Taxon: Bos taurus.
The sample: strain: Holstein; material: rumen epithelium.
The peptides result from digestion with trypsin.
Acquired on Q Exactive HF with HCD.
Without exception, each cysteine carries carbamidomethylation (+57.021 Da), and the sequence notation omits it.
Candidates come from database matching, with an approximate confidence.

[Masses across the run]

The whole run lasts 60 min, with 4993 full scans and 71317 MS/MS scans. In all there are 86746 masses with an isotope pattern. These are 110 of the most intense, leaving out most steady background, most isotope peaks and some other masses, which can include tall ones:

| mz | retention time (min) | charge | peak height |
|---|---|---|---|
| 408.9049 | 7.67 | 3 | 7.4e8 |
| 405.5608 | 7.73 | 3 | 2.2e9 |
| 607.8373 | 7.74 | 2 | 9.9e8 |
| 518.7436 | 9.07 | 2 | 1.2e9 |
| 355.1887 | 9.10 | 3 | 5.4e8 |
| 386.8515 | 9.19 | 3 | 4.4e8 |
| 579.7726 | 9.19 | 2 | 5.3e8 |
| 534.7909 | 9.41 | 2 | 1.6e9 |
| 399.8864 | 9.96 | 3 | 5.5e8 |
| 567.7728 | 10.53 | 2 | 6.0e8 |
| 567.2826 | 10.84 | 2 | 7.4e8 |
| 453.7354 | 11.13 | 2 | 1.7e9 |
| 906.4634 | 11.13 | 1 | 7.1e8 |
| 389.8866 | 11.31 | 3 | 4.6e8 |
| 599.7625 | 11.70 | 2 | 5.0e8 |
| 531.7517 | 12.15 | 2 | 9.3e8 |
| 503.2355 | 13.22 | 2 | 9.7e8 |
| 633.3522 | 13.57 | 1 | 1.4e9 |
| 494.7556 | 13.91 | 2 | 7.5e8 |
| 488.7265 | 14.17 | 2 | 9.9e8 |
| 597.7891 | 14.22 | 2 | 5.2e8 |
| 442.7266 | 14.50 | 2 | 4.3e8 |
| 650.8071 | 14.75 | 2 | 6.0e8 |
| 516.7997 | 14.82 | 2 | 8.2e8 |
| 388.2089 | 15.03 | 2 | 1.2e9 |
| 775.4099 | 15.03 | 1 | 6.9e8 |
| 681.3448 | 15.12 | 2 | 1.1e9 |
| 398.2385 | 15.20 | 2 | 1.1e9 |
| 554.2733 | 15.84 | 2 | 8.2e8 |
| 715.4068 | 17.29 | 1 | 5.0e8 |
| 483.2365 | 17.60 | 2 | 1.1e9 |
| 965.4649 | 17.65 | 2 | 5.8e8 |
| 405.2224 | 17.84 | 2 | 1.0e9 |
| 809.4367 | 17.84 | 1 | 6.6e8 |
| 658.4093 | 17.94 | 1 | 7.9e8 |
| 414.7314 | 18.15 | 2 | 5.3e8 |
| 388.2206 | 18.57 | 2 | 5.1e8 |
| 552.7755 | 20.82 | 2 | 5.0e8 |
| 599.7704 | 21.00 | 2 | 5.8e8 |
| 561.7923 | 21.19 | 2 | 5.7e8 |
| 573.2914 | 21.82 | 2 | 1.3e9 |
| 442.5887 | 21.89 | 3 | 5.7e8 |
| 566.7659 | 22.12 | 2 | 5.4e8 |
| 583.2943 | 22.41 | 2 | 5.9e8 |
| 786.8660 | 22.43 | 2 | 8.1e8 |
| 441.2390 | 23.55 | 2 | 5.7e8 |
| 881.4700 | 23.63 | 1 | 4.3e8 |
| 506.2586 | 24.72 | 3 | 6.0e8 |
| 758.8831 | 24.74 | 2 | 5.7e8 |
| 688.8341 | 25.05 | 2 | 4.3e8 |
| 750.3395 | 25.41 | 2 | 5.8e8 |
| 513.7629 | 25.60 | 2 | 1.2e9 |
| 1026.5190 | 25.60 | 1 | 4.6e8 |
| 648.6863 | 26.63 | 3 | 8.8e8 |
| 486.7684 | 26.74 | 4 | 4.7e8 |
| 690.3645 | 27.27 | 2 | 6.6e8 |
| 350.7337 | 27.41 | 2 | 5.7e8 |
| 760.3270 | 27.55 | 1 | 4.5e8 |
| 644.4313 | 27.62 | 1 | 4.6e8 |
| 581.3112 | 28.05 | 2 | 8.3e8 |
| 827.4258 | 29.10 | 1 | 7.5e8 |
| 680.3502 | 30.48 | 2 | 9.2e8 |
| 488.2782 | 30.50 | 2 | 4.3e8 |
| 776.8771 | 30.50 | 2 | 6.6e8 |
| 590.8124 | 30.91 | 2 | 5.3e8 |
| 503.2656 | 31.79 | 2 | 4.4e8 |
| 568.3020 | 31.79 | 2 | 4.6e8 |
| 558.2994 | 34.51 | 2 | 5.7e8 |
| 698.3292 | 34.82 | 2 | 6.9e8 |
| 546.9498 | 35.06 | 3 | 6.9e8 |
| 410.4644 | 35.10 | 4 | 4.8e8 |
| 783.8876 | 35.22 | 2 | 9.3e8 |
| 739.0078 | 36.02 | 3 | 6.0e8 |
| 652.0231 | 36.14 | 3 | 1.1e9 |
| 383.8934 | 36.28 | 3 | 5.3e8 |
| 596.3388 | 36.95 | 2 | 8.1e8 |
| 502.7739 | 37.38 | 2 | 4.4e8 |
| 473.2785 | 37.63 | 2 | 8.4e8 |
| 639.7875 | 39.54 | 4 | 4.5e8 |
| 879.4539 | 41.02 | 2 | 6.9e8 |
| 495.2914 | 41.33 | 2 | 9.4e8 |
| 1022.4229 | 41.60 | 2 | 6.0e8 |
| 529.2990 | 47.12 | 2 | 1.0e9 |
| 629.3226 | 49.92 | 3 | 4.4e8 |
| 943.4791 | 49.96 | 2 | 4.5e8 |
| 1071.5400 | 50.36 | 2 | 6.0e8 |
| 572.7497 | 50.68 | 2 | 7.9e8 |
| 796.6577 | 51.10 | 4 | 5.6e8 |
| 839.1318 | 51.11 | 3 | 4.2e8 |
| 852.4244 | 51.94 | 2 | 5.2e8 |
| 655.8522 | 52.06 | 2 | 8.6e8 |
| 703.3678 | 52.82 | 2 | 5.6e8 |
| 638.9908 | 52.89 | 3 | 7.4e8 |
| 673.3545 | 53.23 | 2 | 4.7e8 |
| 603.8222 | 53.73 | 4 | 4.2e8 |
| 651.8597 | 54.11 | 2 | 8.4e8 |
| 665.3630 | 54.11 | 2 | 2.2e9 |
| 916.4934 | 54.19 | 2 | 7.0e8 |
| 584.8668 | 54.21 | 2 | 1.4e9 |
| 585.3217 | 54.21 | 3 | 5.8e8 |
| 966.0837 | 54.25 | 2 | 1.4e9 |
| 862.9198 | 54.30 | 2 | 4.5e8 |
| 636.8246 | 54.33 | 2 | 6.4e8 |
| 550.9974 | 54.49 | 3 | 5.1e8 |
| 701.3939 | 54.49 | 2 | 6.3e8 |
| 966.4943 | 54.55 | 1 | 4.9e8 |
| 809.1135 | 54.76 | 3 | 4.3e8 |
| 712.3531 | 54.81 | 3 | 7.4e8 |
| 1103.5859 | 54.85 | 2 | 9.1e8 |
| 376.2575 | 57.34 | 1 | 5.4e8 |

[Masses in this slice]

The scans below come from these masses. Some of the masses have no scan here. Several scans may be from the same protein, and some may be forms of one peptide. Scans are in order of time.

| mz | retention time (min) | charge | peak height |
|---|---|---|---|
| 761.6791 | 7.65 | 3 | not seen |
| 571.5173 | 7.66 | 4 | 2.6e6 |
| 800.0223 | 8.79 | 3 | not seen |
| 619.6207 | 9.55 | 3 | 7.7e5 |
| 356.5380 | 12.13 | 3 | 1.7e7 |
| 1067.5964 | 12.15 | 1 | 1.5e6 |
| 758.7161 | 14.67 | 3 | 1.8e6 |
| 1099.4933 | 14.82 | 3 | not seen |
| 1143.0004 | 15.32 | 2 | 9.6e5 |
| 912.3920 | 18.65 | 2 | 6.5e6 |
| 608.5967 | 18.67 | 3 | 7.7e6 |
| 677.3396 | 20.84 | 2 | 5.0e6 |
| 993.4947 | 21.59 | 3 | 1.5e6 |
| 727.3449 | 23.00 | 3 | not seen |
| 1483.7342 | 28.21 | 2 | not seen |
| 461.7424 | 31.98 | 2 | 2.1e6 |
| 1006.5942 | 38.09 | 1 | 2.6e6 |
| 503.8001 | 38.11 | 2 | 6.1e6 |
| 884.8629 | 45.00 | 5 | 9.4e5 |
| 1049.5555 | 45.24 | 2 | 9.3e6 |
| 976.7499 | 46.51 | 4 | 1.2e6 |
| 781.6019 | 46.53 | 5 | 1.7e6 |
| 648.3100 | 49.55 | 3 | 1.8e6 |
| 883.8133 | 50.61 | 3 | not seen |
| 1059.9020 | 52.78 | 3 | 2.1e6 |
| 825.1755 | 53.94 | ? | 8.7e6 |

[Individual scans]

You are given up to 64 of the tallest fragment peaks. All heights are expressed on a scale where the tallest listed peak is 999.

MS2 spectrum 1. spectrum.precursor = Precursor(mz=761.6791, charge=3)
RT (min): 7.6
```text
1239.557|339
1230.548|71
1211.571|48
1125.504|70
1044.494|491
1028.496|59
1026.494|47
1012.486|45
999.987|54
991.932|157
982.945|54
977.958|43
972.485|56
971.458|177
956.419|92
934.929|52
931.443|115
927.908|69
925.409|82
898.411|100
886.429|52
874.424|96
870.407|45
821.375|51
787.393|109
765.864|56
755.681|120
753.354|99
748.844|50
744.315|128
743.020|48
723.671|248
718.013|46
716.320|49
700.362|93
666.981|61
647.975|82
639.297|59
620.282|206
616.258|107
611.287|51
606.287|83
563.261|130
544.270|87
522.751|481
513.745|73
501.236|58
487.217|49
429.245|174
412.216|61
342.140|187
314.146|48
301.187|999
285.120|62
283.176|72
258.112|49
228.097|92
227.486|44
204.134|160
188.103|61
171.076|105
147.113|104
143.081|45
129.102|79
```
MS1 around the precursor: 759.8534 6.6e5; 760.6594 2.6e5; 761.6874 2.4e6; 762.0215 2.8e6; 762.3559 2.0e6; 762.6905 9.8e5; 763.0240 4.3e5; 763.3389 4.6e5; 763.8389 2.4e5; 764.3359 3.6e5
Candidate: GGP[+15.9949]GGP[+15.9949]GP[+15.9949]KGDKGEP[+15.9949]GSSGVDGAPGK [weak]
From: Collagen alpha-1(III) chain (COL3A1, P04258), if the peptide is right
Ion assignments: y3 (301.187), y12 (1044.494), y12 2+ (522.751), b14 (1239.557), y24 3+ (723.671), b14 2+ (620.282), b5 (342.140), y21 2+ (971.458), y5 (429.245), y2 (204.134), b23 2+ (991.932), parent-H2O 3+ (755.681), y11 (931.443), y9 (787.393), internal-GP[+15.9949] (171.076), y1 (147.113), b9 (753.354), y10 (874.424), y8 (700.362), b3 (228.097), b22 2+ (956.419), y6 (544.270), b11 (925.409), y1-H2O (129.102), y12-H2O 2+ (513.745), y3-H2O (283.176), y14 (1230.548), b21 2+ (927.908), b4 (285.120), y5-NH3 (412.216), y17 2+ (765.864), y19 2+ (886.429), a5 (314.146), a14 (1211.571), y12-H2O (1026.494), internal-GP[+15.9949]-CO (143.081)

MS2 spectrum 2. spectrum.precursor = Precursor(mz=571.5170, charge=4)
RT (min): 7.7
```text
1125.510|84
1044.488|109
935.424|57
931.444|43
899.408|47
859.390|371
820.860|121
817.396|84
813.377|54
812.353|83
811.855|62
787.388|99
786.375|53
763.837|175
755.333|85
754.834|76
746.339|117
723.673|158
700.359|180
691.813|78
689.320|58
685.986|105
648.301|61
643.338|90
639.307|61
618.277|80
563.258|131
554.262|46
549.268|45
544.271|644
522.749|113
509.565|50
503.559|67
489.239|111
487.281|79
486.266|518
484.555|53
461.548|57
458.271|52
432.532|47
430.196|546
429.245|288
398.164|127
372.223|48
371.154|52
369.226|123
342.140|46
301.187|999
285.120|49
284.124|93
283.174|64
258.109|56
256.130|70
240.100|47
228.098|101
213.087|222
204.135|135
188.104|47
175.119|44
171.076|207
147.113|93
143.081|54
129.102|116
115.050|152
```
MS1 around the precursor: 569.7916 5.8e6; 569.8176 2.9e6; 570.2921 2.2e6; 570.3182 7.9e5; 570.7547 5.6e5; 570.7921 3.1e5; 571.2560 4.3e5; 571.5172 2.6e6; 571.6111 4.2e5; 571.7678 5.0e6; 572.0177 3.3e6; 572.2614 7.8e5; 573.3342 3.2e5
Candidate: GGP[+15.9949]GGP[+15.9949]GP[+15.9949]KGDKGEP[+15.9949]GSSGVDGAPGK [moderate]
From: Collagen alpha-1(III) chain (COL3A1, P04258), if the peptide is right
Ion assignments: y3 (301.187), y6 (544.271), y5 (429.245), internal-GP[+15.9949] (171.076), y8 (700.359), y24 3+ (723.673), b2 (115.050), y2 (204.135), internal-P[+15.9949]GGP[+15.9949]G (398.164), b19 2+ (820.860), y1-H2O (129.102), y12 2+ (522.749), y12 (1044.488), y23 3+ (685.986), b3 (228.098), y9 (787.388), internal-P[+15.9949]GP[+15.9949] (284.124), y1 (147.113), y7 (643.338), b19-NH3 2+ (812.353), y3-H2O (283.174), b19-H2O 2+ (811.855), internal-P[+15.9949]GS (258.109), internal-GP[+15.9949]-CO (143.081), b4 (285.120), y4 (372.223), b5 (342.140), y11 (931.444)

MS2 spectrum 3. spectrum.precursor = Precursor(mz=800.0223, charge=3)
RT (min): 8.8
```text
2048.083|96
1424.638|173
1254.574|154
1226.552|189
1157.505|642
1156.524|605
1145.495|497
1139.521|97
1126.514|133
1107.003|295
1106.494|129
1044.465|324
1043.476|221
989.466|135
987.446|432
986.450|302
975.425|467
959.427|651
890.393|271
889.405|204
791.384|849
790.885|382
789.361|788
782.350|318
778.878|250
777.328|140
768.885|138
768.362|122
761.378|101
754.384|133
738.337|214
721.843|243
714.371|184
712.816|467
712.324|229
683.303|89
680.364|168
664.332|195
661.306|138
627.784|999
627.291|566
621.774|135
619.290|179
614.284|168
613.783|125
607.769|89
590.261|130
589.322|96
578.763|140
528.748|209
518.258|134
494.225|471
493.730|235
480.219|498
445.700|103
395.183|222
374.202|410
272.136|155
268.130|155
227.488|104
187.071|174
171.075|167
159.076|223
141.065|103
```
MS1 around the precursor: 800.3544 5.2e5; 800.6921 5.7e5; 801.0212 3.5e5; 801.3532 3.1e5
Candidate: GEP[+15.9949]GPQGHAGAP[+15.9949]GPP[+15.9949]GPP[+15.9949]GSNGSP[+15.9949]GGK [very weak]
From: a variant or close relative of Collagen alpha-1(III) chain (COL3A1, P04258), if the peptide is right
Ion assignments: y13 (1156.524), y14 2+ (627.291), b13 (1145.495), b11 (975.425), y4 (374.202), y11 (986.450), y25 2+ isotope (1107.003), y11 2+ (493.730), y16 2+ (712.324), a2 (159.076), y12 (1043.476), y10 (889.405), b2 (187.071), y7-H2O (614.284), internal-P[+15.9949]GP (268.130), y13 2+ (578.763), b14 2+ (621.774), y6 (518.258), y25 2+ (1106.494)

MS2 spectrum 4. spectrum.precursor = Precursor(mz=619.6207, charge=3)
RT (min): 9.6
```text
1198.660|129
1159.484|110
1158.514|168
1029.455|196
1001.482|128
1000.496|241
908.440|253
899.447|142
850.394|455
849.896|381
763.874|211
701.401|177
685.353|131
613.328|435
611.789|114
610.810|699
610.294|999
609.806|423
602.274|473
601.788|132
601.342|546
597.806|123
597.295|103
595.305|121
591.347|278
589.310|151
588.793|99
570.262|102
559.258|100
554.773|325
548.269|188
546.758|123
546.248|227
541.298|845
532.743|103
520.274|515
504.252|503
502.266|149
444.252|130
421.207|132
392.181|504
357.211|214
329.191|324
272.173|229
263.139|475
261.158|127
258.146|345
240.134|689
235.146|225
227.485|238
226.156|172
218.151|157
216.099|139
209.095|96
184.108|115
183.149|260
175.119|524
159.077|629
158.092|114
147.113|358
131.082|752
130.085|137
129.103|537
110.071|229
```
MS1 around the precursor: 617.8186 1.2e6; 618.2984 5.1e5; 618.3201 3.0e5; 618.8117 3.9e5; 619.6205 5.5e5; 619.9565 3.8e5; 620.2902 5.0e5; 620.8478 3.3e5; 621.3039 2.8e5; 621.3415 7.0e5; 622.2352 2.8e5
Candidate: SAGDGEDPKTETQPPEAK [very strong]
From: BAG family molecular chaperone regulator 3 (BAG3, F1MIU2)
Ion assignments: y5 (541.298), a2 (131.082), b2 (159.077), y1-H2O (129.103), y16 2+ isotope (850.394), y11 2+ (613.328), y16 2+ (849.896), y1 (147.113), y9 (1000.496), y14 2+ (763.874), y2 (218.151), y8 (899.447), b3 (216.099), y1-NH3 (130.085), internal-PKTETQ (685.353), y4 (444.252)

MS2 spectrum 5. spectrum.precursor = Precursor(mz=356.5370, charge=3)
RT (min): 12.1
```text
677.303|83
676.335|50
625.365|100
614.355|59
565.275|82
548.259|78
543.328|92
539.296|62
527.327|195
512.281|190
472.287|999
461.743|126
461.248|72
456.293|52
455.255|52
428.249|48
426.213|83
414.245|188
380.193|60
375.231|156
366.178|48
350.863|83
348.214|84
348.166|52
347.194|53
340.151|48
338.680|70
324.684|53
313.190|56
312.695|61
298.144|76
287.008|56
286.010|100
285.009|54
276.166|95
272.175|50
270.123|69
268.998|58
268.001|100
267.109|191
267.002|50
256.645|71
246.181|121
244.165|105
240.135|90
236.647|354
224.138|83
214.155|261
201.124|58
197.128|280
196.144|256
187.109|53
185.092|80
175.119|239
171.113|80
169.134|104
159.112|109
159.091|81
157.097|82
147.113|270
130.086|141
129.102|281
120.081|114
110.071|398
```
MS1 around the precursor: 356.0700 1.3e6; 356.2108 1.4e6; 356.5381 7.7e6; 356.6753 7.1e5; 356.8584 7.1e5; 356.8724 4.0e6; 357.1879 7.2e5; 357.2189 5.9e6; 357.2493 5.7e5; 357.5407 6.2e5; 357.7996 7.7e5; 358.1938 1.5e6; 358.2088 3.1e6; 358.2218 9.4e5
Candidate: KQWLHEVK [very strong]
From: Aspartate aminotransferase, mitochondrial (GOT2, P12344)
Ion assignments: imm H (110.071), y1-H2O (129.102), y1 (147.113), y4 (512.281), y1-NH3 (130.086), y7-NH3 2+ (461.743), y2 (246.181), b2-H2O 2+ (120.081), y5 (625.365), b2-NH3 (240.135), b3-NH3 (426.213), parent-NH3 3+ (350.863), imm W (159.091), b7 2+ (461.248), y4 2+ (256.645), b5-NH3 2+ (338.680), b4-NH3 (539.296), internal-LHE (380.193), y5 2+ (313.190), b5 2+ (347.194), internal-HEV-H2O (348.166), internal-HEV (366.178)

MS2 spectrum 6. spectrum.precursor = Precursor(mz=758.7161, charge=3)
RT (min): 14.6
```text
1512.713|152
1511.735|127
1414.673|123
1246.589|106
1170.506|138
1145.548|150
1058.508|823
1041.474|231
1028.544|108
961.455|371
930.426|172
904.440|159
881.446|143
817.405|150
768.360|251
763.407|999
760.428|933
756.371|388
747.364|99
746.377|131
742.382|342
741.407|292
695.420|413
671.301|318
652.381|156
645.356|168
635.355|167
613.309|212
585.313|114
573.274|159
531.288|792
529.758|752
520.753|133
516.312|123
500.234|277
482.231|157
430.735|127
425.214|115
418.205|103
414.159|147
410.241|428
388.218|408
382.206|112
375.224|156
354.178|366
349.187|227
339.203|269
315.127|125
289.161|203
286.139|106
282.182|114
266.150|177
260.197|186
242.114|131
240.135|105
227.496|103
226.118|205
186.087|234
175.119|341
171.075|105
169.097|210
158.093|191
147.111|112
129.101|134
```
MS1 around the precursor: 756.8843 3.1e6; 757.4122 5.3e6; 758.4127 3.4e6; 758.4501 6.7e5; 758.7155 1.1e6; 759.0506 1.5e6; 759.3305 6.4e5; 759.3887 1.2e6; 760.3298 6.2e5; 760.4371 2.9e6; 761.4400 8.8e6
Candidate: APLQPQQPPATSPGSGDEKPSGK [very strong]
From: 26S proteasome non-ATPase regulatory subunit 2 (PSMD2, P56701)
Ion assignments: b7 (763.407), y11 (1058.508), y11 2+ (529.758), b4 (410.241), y4 (388.218), y16 2+ (756.371), y10 (961.455), internal-QPQ (354.178), internal-PLQ (339.203), y11-NH3 (1041.474), b2 (169.097), internal-QP (226.118), internal-PPA (266.150), y6 (645.356), b6 (635.355), y12 2+ (573.274), y9 (904.440), y8 (817.405), y12 (1145.548), internal-PGSGD (414.159), y1-H2O (129.101), y11-H2O 2+ (520.753), b7-NH3 (746.377), internal-SPG (242.114), y16 (1511.735), y5 (516.312), y15 (1414.673), b3 (282.182), y1 (147.111), b10 (1028.544), y13 (1246.589), internal-TSP (286.139), y16-H2O 2+ (747.364)

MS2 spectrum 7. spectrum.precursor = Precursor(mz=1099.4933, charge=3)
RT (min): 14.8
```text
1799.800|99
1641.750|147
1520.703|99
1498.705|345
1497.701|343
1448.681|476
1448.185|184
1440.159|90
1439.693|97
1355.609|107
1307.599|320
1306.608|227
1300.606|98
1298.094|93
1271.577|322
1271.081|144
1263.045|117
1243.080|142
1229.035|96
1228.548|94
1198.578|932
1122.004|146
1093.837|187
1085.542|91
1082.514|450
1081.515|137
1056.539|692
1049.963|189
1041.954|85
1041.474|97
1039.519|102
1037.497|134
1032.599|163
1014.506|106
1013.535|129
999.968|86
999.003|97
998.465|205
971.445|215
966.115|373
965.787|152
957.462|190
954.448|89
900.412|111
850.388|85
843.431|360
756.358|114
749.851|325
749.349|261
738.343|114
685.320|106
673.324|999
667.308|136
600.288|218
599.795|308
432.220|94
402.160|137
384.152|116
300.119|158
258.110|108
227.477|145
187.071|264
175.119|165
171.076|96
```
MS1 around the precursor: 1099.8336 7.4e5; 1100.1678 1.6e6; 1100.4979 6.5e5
Candidate: GEAGSP[+15.9949]GIAGP[+15.9949]KGEDGKDGSP[+15.9949]GEP[+15.9949]GANGLP[+15.9949]GAAGER [weak]
From: Collagen alpha-1(III) chain (COL3A1, P04258), if the peptide is right
Ion assignments: y7 (673.324), y13 (1198.578), y31 2+ isotope (1448.681), y9 (843.431), y16 isotope (1498.705), y16 (1497.701), y16 2+ isotope (749.851), y27 2+ isotope (1271.577), y13 2+ (599.795), b2 (187.071), y16 2+ (749.349), y28 2+ (1306.608), y21 2+ (971.445), y10 (957.462), b23 2+ (1049.963), parent-NH3 3+ (1093.837), y31 2+ (1448.185), y1 (175.119), internal-P[+15.9949]GE (300.119), y18 (1641.750), y24 2+ (1122.004), y27 2+ (1271.081), b5 (402.160), b8-H2O (667.308), b12-NH3 (1037.497), b5-H2O (384.152), b9-H2O (738.343), b9 (756.358), b20 2+ (900.412), b3 (258.110), b15 (1355.609), b8 (685.320), b20 (1799.800), internal-P[+15.9949]G (171.076), y4 (432.220), y28-NH3 2+ (1298.094), y12 (1085.542)

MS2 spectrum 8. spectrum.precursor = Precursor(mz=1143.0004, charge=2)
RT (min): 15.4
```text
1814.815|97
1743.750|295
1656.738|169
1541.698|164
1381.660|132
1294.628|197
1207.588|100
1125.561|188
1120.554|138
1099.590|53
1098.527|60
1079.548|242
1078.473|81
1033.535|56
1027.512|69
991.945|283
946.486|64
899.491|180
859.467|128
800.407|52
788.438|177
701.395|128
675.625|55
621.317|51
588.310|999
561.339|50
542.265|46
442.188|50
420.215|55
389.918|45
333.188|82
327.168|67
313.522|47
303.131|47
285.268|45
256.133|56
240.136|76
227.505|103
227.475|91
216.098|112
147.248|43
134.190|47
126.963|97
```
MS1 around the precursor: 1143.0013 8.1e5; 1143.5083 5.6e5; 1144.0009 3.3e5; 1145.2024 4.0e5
Candidate: SQSPAASDCSSSSSSASLPASTGR [very strong]
From: BAG family molecular chaperone regulator 3 (BAG3, F1MIU2)
Ion assignments: y6 (588.310), y18 (1743.750), y21 2+ (991.945), y14 (1294.628), y8 (788.438), y17 (1656.738), y16 (1541.698), y12 (1120.554), y15 (1381.660), y7 (701.395), y9 (859.467), b2 (216.098), y13 (1207.588), y19 (1814.815), y3 (333.188), internal-PAA (240.136), internal-SPAA (327.168), y10 (946.486), y11 (1033.535), y4 (420.215), b3 (303.131), b6 (542.265)

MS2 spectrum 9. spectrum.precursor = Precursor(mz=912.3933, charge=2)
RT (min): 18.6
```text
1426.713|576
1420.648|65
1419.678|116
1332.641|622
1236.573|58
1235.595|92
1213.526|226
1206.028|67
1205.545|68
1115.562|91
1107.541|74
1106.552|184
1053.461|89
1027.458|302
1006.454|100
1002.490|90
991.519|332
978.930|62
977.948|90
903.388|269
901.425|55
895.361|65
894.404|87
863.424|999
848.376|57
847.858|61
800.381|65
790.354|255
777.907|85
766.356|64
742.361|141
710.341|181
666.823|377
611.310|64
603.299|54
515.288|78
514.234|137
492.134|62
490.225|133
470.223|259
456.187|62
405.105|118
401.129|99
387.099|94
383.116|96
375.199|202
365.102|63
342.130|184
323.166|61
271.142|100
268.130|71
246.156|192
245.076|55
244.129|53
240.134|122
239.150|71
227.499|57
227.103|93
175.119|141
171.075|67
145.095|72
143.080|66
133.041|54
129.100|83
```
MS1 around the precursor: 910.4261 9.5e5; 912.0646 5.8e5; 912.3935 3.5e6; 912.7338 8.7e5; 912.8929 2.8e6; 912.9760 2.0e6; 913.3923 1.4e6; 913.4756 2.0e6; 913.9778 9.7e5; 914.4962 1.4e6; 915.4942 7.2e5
Candidate: EDCSPEDKPYIDEAR [very strong]
From: Carboxymethylenebutenolidase homolog (CMBL, F1N2I5)
Ion assignments: y7 (863.424), y11 (1332.641), y11 2+ (666.823), y8 (991.519), parent-H2O 2+ (903.388), internal-PEDK (470.223), y13 2+ (790.354), y3 (375.199), y2 (246.156), internal-PED (342.130), y9 (1106.552), y12 2+ (710.341), y1 (175.119), y4 (490.225), b3 (405.105), y12 (1419.678), b3-H2O (387.099), internal-PE (227.103), y10 (1235.595), b4 (492.134), y14 2+ (847.858), b2 (245.076), imm C(cam) (133.041), internal-DK (244.129)

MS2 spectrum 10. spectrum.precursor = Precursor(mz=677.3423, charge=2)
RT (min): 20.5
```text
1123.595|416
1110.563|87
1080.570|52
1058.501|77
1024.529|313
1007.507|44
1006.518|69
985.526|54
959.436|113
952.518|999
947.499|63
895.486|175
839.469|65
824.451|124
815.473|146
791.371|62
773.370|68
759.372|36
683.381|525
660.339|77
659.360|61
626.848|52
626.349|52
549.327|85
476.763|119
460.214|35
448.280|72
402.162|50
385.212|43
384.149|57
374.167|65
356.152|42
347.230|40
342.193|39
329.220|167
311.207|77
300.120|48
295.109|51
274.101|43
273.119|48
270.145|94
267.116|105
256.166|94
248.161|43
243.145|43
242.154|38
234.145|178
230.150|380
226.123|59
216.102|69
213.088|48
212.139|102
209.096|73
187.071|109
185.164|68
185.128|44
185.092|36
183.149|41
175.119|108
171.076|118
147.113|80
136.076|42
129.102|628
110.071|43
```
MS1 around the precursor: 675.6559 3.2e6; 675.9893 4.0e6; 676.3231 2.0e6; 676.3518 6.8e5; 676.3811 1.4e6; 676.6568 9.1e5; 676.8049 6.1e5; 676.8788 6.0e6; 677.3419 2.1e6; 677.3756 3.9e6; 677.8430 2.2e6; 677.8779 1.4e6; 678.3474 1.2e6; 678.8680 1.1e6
Candidate: GESGAP[+15.9949]GVP[+15.9949]GIAGPR [very weak]
From: Collagen alpha-1(III) chain (COL3A1, P04258), if the peptide is right
Ion assignments: y10 (952.518), y7 (683.381), y10 2+ (476.763), b2 (187.071), y1 (175.119), internal-P[+15.9949]GV (270.145), y11-NH3 (1006.518), y9 (839.469), a5 (374.167), b5-H2O (384.149), y12 (1080.570), b5 (402.162), b3 (274.101), y7 2+ (342.193)

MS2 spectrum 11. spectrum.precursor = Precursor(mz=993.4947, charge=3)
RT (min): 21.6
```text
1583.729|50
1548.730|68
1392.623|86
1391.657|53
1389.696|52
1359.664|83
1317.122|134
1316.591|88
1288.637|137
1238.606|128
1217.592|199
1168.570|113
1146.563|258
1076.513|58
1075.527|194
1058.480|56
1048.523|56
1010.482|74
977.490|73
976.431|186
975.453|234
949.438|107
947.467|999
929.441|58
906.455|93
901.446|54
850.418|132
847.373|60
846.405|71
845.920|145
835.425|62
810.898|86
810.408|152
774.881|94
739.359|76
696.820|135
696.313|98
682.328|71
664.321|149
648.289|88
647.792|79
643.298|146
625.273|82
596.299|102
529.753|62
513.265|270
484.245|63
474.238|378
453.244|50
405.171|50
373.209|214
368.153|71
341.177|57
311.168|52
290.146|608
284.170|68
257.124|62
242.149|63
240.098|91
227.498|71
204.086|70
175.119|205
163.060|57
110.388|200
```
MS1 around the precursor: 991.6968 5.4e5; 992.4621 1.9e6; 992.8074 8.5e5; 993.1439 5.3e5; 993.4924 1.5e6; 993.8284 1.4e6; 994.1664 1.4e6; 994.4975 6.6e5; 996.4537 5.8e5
Candidate: GVAEASQPDKPSAPAAAAAAAAQPPASHGPER [strong]
From: BAG family molecular chaperone regulator 3 (BAG3, F1MIU2)
Ion assignments: y9 (947.467), y9 2+ (474.238), y11 (1146.563), y1 (175.119), y12 (1217.592), y10 (1075.527), b18 2+ (810.408), y6-H2O (664.321), b7 (643.298), b19 2+ (845.920), y13 (1288.637), y8 (850.418), b13 (1238.606), y25 2+ (1168.570), internal-PDKPSA (596.299), b17 2+ (774.881), y20 2+ (906.455), y14 (1359.664), b16 2+ (739.359), y6 (682.328), y10-NH3 2+ (529.753), y9-H2O (929.441), y10-NH3 (1058.480), internal-APAA (311.168), internal-PAAAAA (453.244)

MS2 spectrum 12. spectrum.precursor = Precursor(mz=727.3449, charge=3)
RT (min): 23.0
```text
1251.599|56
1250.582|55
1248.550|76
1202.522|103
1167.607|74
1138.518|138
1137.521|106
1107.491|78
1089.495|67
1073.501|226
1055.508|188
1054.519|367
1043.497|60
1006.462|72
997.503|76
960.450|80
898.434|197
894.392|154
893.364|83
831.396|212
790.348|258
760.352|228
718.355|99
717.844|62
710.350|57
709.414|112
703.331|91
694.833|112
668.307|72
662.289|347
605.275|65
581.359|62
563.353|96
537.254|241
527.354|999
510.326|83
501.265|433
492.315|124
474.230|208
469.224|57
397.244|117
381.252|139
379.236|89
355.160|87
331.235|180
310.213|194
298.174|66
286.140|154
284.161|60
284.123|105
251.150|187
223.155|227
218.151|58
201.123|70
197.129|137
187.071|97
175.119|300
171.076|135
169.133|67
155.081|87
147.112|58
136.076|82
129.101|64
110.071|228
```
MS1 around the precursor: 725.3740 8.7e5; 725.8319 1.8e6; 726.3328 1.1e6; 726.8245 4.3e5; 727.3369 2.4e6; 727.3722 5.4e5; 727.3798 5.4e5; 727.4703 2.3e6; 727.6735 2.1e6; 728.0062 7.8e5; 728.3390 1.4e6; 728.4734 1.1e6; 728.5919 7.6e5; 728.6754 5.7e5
Candidate: GAAGPP[+15.9949]GPP[+15.9949]GSAGTP[+15.9949]GLQGMP[+15.9949]GER [very weak]
From: Collagen alpha-1(III) chain (COL3A1, P04258), if the peptide is right
Ion assignments: y6 (662.289), y1 (175.119), y7 (790.348), y10 2+ (537.254), y10 (1073.501), y4 (474.230), internal-PP[+15.9949]GS (355.160), y9 (960.450), b13 (1006.462), b14-H2O (1089.495), y5 (605.275), internal-P[+15.9949]GL (284.161)

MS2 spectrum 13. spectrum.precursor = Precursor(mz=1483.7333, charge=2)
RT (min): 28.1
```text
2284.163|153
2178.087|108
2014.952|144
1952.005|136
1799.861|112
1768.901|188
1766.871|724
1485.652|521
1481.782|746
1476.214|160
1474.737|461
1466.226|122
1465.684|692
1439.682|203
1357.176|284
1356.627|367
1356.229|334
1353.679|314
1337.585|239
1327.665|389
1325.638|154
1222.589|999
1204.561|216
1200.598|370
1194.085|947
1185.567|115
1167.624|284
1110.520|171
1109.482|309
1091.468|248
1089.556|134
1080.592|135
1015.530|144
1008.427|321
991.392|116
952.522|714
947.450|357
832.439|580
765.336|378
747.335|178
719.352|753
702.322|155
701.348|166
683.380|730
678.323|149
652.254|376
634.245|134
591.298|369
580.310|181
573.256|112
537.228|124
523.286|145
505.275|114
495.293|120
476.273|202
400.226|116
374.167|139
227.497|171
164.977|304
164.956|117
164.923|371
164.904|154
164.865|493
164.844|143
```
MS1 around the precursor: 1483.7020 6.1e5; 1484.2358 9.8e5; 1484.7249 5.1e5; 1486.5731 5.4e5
Candidate: GPTGPIGPP[+15.9949]GPAGQP[+15.9949]GDKGESGAP[+15.9949]GVP[+15.9949]GIAGPR [very weak]
From: Collagen alpha-1(III) chain (COL3A1, P04258), if the peptide is right
Ion assignments: y27 2+ (1222.589), y26 2+ (1194.085), y16 (1481.782), y7 (683.380), y19 (1766.871), y10 (952.522), parent-H2O 2+ (1474.737), y29 2+ (1327.665), b14 (1200.598), y15 (1353.679), y13 (1167.624), b7 (580.310), b6 (523.286), b23 (2014.952), b12 (1015.530), y12 (1080.592), a6 (495.293), y4 (400.226), y26-NH3 2+ (1185.567), b6-H2O (505.275), b20 (1799.861)

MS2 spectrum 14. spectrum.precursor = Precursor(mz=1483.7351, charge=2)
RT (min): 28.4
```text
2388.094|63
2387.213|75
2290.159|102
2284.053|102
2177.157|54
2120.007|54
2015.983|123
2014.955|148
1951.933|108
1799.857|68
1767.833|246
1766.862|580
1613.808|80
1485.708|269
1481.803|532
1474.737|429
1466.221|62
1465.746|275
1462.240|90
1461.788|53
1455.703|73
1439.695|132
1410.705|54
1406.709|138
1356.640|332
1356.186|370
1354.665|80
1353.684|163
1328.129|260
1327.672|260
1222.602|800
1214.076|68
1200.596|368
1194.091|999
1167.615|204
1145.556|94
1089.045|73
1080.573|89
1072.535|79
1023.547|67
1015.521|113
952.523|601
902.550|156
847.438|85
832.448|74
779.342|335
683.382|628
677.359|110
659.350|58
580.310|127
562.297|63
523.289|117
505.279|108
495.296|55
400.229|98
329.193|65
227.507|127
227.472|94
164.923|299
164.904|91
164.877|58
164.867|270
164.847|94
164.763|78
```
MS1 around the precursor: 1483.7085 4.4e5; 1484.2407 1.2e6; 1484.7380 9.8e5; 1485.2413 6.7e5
Candidate: GPTGPIGPP[+15.9949]GPAGQP[+15.9949]GDKGESGAP[+15.9949]GVP[+15.9949]GIAGPR [moderate]
From: Collagen alpha-1(III) chain (COL3A1, P04258), if the peptide is right
Ion assignments: y26 2+ (1194.091), y27 2+ (1222.602), y7 (683.382), y10 (952.523), y19 (1766.862), parent-H2O 2+ (1474.737), y30 2+ (1356.186), b14 (1200.596), b17 (1485.708), y29 2+ (1327.672), y13 (1167.615), y15 (1353.684), b23 (2014.955), y31 2+ (1406.709), b7 (580.310), b6 (523.289), b12 (1015.521), b8 (677.359), b6-H2O (505.279), y21 (1951.933), b26 (2284.053), y4 (400.229), y25 2+ (1145.556), y12 (1080.573), b10 (847.438), b18 (1613.808), b13 (1072.535), y24 2+ (1089.045), b20 (1799.857), y27-NH3 2+ (1214.076), y11 (1023.547), y3 (329.193), b7-H2O (562.297), b8-H2O (659.350), a6 (495.296), y23 (2120.007)

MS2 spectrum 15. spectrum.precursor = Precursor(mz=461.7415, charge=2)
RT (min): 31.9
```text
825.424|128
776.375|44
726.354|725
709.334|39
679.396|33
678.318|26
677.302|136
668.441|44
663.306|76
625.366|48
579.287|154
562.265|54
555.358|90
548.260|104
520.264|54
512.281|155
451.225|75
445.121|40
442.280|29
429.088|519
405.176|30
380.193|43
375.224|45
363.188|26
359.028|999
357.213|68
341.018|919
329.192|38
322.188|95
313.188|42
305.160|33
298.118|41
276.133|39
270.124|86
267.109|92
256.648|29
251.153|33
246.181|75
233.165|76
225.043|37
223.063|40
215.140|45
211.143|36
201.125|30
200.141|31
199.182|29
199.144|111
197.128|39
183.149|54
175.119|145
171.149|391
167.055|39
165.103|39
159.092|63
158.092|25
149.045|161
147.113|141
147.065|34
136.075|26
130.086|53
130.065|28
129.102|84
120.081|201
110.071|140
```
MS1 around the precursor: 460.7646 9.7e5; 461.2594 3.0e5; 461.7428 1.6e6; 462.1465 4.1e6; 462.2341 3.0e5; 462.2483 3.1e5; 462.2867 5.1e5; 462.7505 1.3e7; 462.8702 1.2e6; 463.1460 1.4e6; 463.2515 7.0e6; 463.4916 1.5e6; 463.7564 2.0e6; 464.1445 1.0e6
Against scan 5, this peptide measures about 145.12 Da lighter. The peaks in common include scan 5's y1, y2, y4, y4 2+, y5 and y5 2+.
Candidate: [-17.0265]-QWLHEVK [very strong]
From: Aspartate aminotransferase, mitochondrial (GOT2, P12344)
Ion assignments: y4 (512.281), y1 (147.113), imm H (110.071), b5 (677.302), b4 (548.260), a2 (270.124), y1-H2O (129.102), y2 (246.181), y3-H2O (357.213), imm W (159.092), a4 (520.264), y1-NH3 (130.086), y5 (625.366), y3 (375.224), b6 (776.375), y5 2+ (313.188), b2 (298.118), y4 2+ (256.648)
Probable co-eluting peptide: SAPLLLPGR (2+), giving y1 (175.119), y3 (329.192), y4 (442.280), y5 (555.358), y6 (668.441)

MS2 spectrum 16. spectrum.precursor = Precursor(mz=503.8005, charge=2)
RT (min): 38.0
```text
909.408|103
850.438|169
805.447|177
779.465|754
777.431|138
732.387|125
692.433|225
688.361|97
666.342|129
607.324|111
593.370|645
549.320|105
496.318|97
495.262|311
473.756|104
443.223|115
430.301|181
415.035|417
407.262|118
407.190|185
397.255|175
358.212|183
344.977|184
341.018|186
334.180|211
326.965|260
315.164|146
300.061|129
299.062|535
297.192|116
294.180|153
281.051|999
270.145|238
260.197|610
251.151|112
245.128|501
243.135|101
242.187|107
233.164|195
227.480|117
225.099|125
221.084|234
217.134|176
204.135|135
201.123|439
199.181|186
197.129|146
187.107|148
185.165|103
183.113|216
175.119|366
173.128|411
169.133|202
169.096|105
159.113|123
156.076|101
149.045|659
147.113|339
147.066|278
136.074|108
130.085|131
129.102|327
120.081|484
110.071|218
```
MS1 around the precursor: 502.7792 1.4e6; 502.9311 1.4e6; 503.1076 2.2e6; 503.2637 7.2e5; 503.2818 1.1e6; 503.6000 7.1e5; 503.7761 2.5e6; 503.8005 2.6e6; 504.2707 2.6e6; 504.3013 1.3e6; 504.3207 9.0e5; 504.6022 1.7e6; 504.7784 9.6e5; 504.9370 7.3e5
Candidate: AGVSVYGIIK [very strong]
From: Carboxymethylenebutenolidase homolog (CMBL, F1N2I5)
Ion assignments: y7 (779.465), y5 (593.370), y2 (260.197), y1 (147.113), y1-H2O (129.102), y6 (692.433), internal-SVYG (407.190), y4 (430.301), b4 (315.164), y1-NH3 (130.085), imm Y (136.074), y2-H2O (242.187)

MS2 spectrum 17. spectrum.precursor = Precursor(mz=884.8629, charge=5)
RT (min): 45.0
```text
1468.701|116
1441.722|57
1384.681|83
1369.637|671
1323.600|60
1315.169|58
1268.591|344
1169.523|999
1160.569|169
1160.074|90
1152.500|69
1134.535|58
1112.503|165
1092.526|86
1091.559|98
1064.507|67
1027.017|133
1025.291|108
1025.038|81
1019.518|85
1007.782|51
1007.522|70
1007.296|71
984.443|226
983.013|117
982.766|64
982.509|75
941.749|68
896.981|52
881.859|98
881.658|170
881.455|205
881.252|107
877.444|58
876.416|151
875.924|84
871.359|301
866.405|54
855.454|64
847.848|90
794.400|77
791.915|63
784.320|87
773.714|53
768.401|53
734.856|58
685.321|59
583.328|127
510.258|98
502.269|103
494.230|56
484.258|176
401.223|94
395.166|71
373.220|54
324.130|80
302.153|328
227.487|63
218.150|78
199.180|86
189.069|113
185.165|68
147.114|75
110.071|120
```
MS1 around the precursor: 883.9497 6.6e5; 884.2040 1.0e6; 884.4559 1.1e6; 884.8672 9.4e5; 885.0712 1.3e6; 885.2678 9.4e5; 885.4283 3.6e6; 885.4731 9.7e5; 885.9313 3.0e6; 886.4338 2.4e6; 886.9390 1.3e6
Candidate: EGHAVYPQLRPGYIPIPVLHEGAPSRPHPVFAYSQPGTQR isolated at M+1 [weak]
From: BAG family molecular chaperone regulator 3 (BAG3, F1MIU2), if the peptide is right
Ion assignments: parent-NH3 5+ isotope (881.455), parent-NH3 5+ 2nd isotope (881.658), y21 2+ isotope (1160.569), y19 2+ (1027.017), imm H (110.071), parent-NH3 5+ (881.252), y20 2+ (1091.559), parent-NH3 5+ 3rd isotope (881.859), y21 2+ (1160.074), b3 (324.130), b4 (395.166), b13 2+ (734.856), b5 (494.230), y21 3+ (773.714)

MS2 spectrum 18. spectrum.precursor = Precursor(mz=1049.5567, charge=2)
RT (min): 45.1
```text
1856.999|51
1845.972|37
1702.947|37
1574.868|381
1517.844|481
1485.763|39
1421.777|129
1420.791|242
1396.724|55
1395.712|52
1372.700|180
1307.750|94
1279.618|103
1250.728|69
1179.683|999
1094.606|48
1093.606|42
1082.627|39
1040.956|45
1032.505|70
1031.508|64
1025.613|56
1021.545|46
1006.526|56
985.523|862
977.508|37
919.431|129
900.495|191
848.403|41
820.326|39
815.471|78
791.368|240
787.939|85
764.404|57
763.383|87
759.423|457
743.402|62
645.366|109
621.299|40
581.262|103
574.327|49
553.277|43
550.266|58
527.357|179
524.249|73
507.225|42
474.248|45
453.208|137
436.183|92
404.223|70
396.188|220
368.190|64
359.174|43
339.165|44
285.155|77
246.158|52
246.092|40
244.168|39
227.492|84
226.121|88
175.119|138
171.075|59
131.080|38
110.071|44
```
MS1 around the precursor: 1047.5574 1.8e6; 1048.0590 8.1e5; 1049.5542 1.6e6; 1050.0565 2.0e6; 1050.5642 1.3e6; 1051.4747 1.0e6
Candidate: GAP[+15.9949]GPQGPP[+15.9949]GAPGPLGIAGLTGAR [moderate]
From: Collagen alpha-1(III) chain (COL3A1, P04258), if the peptide is right
Ion assignments: y13 (1179.683), y22 2+ (985.523), y17 (1517.844), y17 2+ (759.423), y18 (1574.868), y16 (1420.791), b9 (791.368), b5 (396.188), y20 2+ (900.495), y1 (175.119), internal-P[+15.9949]GPQG (453.208), b11 (919.431), y7 (645.366), b7 (581.262), y15 (1307.750), internal-PQ (226.121), y18 2+ (787.939), y9 (815.471), b6 (524.249), y4 (404.223), y14 (1250.728), a5 (368.190), internal-P[+15.9949]G (171.075), internal-P[+15.9949]GPQGP (550.266), y11 (1025.613), y2 (246.158), y21 (1856.999), y6 (574.327), internal-AP[+15.9949]GP (339.165), a7 (553.277), b6-NH3 (507.225), b10 (848.403), y12 (1082.627), y19 (1702.947)

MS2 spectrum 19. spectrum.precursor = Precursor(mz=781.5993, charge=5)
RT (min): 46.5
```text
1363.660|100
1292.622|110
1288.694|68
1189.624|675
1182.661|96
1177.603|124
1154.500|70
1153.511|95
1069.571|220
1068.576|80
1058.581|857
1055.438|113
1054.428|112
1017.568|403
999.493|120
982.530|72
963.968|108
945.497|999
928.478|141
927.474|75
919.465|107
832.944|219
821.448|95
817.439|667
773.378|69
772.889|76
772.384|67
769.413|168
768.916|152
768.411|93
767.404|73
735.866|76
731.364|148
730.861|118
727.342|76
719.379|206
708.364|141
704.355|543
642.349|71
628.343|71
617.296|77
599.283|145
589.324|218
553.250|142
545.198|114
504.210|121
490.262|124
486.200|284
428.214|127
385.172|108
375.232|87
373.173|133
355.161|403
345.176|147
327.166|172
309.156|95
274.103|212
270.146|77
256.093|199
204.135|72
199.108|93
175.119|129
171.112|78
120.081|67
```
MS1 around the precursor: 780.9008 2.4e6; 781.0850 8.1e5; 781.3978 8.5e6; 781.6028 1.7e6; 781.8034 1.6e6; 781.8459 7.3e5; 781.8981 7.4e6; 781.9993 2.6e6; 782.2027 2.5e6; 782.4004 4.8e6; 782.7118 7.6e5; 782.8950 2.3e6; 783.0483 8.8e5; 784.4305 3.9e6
Candidate: VSMKPEFLHLTPGVQLEAGGDNLGQQYHSPQEVIGK [strong]
From: Uridine 5'-monophosphate synthase (UMPS, P31754)
Ion assignments: b17-NH3 2+ (945.497), internal-PQE (355.161), b9 (1069.571), b15 2+ (832.944), b13 2+ (719.379), b14 2+ isotope (769.413), b14 2+ (768.916), y19 2+ (999.493), y18 2+ (963.968), y13 2+ (735.866), y2 (204.135), b11 2+ (642.349), imm F (120.081)

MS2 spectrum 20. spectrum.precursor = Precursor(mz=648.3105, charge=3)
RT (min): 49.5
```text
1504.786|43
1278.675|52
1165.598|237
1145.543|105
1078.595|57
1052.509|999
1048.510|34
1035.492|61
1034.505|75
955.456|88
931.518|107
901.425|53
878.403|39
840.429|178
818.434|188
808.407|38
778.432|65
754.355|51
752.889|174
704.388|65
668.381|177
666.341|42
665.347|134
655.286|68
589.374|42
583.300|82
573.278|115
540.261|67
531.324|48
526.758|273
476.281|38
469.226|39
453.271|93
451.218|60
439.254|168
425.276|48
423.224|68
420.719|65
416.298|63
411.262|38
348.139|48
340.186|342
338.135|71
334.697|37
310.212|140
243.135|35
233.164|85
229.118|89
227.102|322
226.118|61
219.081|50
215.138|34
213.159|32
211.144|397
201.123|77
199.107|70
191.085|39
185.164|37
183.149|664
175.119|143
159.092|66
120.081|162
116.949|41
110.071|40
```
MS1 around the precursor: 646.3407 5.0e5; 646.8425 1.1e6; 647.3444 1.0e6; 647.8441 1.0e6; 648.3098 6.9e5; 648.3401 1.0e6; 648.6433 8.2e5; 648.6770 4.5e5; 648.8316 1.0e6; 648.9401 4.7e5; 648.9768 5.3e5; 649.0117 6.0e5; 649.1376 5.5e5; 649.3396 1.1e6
Candidate: IDPQTGWPFFVDHNNR [very strong]
From: BAG family molecular chaperone regulator 3 (BAG3, F1MIU2)
Ion assignments: imm F (120.081), y1 (175.119), y9 2+ (573.278), y9 (1145.543), b2 (229.118), a2 (201.123), y5 (655.286), y4 (540.261), imm W (159.092), y7 2+ (451.218), y7 (901.425), y6 (754.355), imm H (110.071), b8-NH3 (878.403)

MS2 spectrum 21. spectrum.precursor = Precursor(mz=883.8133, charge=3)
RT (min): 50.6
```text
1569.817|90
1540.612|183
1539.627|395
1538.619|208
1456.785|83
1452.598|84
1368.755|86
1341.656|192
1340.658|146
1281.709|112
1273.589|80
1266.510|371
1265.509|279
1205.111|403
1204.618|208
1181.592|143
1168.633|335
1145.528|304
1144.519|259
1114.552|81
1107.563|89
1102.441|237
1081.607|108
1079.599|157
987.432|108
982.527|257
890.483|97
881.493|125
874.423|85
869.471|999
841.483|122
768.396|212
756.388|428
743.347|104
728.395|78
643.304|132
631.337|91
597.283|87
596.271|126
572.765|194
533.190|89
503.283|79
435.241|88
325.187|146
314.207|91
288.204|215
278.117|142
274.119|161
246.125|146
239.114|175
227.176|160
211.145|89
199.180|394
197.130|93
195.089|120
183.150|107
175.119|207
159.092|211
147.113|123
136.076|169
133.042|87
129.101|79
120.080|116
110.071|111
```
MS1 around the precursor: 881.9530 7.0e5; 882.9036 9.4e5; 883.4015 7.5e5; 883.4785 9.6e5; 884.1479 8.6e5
Candidate: RDEELILPINSSLSVTLHQDQLK isolated at M+1 [very strong]
From: Diphosphomevalonate decarboxylase (MVD, Q0P570)
Ion assignments: b7 (869.471), b6 (756.388), y10 (1168.633), y8 (982.527), y6 (768.396), b9 (1079.599), internal-PIN (325.187), b5 (643.304), y7 (881.493), y1 (147.113), a7 (841.483), y11 (1281.709), imm H (110.071), y9 (1081.607), y16 2+ (890.483), y5 (631.337), internal-VTL (314.207), y14 (1569.817), b7 2+ (435.241), y12 (1368.755), y1-H2O (129.101), y4 (503.283), y13 2+ (728.395)

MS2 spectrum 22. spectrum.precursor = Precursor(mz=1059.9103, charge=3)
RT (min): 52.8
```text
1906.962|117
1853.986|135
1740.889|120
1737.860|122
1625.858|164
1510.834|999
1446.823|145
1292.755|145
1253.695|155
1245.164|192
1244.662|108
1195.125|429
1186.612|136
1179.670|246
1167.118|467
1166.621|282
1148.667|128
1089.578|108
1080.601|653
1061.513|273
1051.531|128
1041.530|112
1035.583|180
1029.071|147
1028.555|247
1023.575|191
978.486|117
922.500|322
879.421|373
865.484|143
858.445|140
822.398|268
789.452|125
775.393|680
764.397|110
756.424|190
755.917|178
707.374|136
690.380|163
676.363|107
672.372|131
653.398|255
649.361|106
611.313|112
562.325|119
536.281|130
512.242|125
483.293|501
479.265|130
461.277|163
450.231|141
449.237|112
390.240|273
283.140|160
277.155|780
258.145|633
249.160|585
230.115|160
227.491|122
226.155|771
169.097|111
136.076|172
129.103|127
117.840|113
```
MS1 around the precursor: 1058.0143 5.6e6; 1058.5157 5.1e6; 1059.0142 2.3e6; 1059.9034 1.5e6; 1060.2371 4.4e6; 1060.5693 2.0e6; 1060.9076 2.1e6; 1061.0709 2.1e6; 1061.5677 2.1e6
Candidate: YIIATQVGPGPQVLDDPGAHLLGPDGLPKPAA [strong]
From: Diphosphomevalonate decarboxylase (MVD, Q0P570)
Ion assignments: y16 (1510.834), b2 (277.155), internal-PK (226.155), y3 (258.145), a2 (249.160), y5 (483.293), y24 2+ isotope (1167.118), y25 2+ (1195.125), y10 (922.500), y24 2+ (1166.621), b3 (390.240), y7 (653.398), y26 2+ isotope (1245.164), y16 2+ isotope (756.424), y11 (1035.583), y16 2+ (755.917), imm Y (136.076), y17 (1625.858), b4 (461.277), b6 (690.380), internal-TQ (230.115), internal-GPQ (283.140), y9 (865.484), y25-NH3 2+ (1186.612), y19 (1853.986), b6-H2O (672.372), internal-PGPQV (479.265), y12 (1148.667), b7 (789.452), y18 (1740.889), b5 (562.325), internal-PA (169.097), y26 2+ (1244.662), y22 2+ (1089.578)

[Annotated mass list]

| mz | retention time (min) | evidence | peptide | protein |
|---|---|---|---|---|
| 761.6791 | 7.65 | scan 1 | GGP[+15.9949]GGP[+15.9949]GP[+15.9949]KGDKGEP[+15.9949]GSSGVDGAPGK (only a guess) | COL3A1, if the peptide is right |
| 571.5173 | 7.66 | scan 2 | GGP[+15.9949]GGP[+15.9949]GP[+15.9949]KGDKGEP[+15.9949]GSSGVDGAPGK (uncertain) | COL3A1, if the peptide is right |
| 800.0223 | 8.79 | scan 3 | GEP[+15.9949]GPQGHAGAP[+15.9949]GPP[+15.9949]GPP[+15.9949]GSNGSP[+15.9949]GGK (only a guess) | a variant or close relative of COL3A1, if the peptide is right |
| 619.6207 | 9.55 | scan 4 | SAGDGEDPKTETQPPEAK | BAG3 |
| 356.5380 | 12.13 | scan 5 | KQWLHEVK | GOT2 |
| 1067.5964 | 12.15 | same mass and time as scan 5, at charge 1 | KQWLHEVK | GOT2 |
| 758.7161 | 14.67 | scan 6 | APLQPQQPPATSPGSGDEKPSGK | PSMD2 |
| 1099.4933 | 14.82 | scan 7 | GEAGSP[+15.9949]GIAGP[+15.9949]KGEDGKDGSP[+15.9949]GEP[+15.9949]GANGLP[+15.9949]GAAGER (only a guess) | COL3A1, if the peptide is right |
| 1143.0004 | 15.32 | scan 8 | SQSPAASDCSSSSSSASLPASTGR | BAG3 |
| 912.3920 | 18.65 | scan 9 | EDCSPEDKPYIDEAR | CMBL |
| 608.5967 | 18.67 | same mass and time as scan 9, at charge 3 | EDCSPEDKPYIDEAR | CMBL |
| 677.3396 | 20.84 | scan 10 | GESGAP[+15.9949]GVP[+15.9949]GIAGPR (only a guess) | COL3A1, if the peptide is right |
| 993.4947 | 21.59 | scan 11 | GVAEASQPDKPSAPAAAAAAAAQPPASHGPER | BAG3 |
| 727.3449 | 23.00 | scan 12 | GAAGPP[+15.9949]GPP[+15.9949]GSAGTP[+15.9949]GLQGMP[+15.9949]GER (only a guess) | COL3A1, if the peptide is right |
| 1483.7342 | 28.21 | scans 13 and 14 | GPTGPIGPP[+15.9949]GPAGQP[+15.9949]GDKGESGAP[+15.9949]GVP[+15.9949]GIAGPR (uncertain) | COL3A1, if the peptide is right |
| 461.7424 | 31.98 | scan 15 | [-17.0265]-QWLHEVK | GOT2 |
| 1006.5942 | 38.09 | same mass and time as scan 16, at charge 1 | AGVSVYGIIK | CMBL |
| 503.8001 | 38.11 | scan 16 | AGVSVYGIIK | CMBL |
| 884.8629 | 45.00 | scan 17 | EGHAVYPQLRPGYIPIPVLHEGAPSRPHPVFAYSQPGTQR isolated at M+1 (uncertain) | BAG3, if the peptide is right |
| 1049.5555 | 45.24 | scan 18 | GAP[+15.9949]GPQGPP[+15.9949]GAPGPLGIAGLTGAR (uncertain) | COL3A1, if the peptide is right |
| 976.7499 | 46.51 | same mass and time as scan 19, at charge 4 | VSMKPEFLHLTPGVQLEAGGDNLGQQYHSPQEVIGK | UMPS |
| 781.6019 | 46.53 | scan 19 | VSMKPEFLHLTPGVQLEAGGDNLGQQYHSPQEVIGK | UMPS |
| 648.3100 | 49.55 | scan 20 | IDPQTGWPFFVDHNNR | BAG3 |
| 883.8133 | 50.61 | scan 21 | RDEELILPINSSLSVTLHQDQLK isolated at M+1 | MVD |
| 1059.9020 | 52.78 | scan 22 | YIIATQVGPGPQVLDDPGAHLLGPDGLPKPAA | MVD |
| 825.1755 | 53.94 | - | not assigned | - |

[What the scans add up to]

- Scans 4, 8, 11 and 20: 4 peptides of BAG family molecular chaperone regulator 3 (BAG3, F1MIU2). These scans cover residues 32-47, 141-196 and 548-565 of its 585 residues. Scan 17 may belong here too.
- Scans 5 and 15: 2 peptides of Aspartate aminotransferase, mitochondrial (GOT2, P12344). These scans cover residues 338-345 of its 430 residues.
- Scans 9 and 16: 2 peptides of Carboxymethylenebutenolidase homolog (CMBL, F1N2I5). These scans cover residues 150-159 and 220-234 of its 245 residues.
- Scans 21 and 22: 2 peptides of Diphosphomevalonate decarboxylase (MVD, Q0P570). These scans cover residues 27-49 and 369-400 of its 400 residues.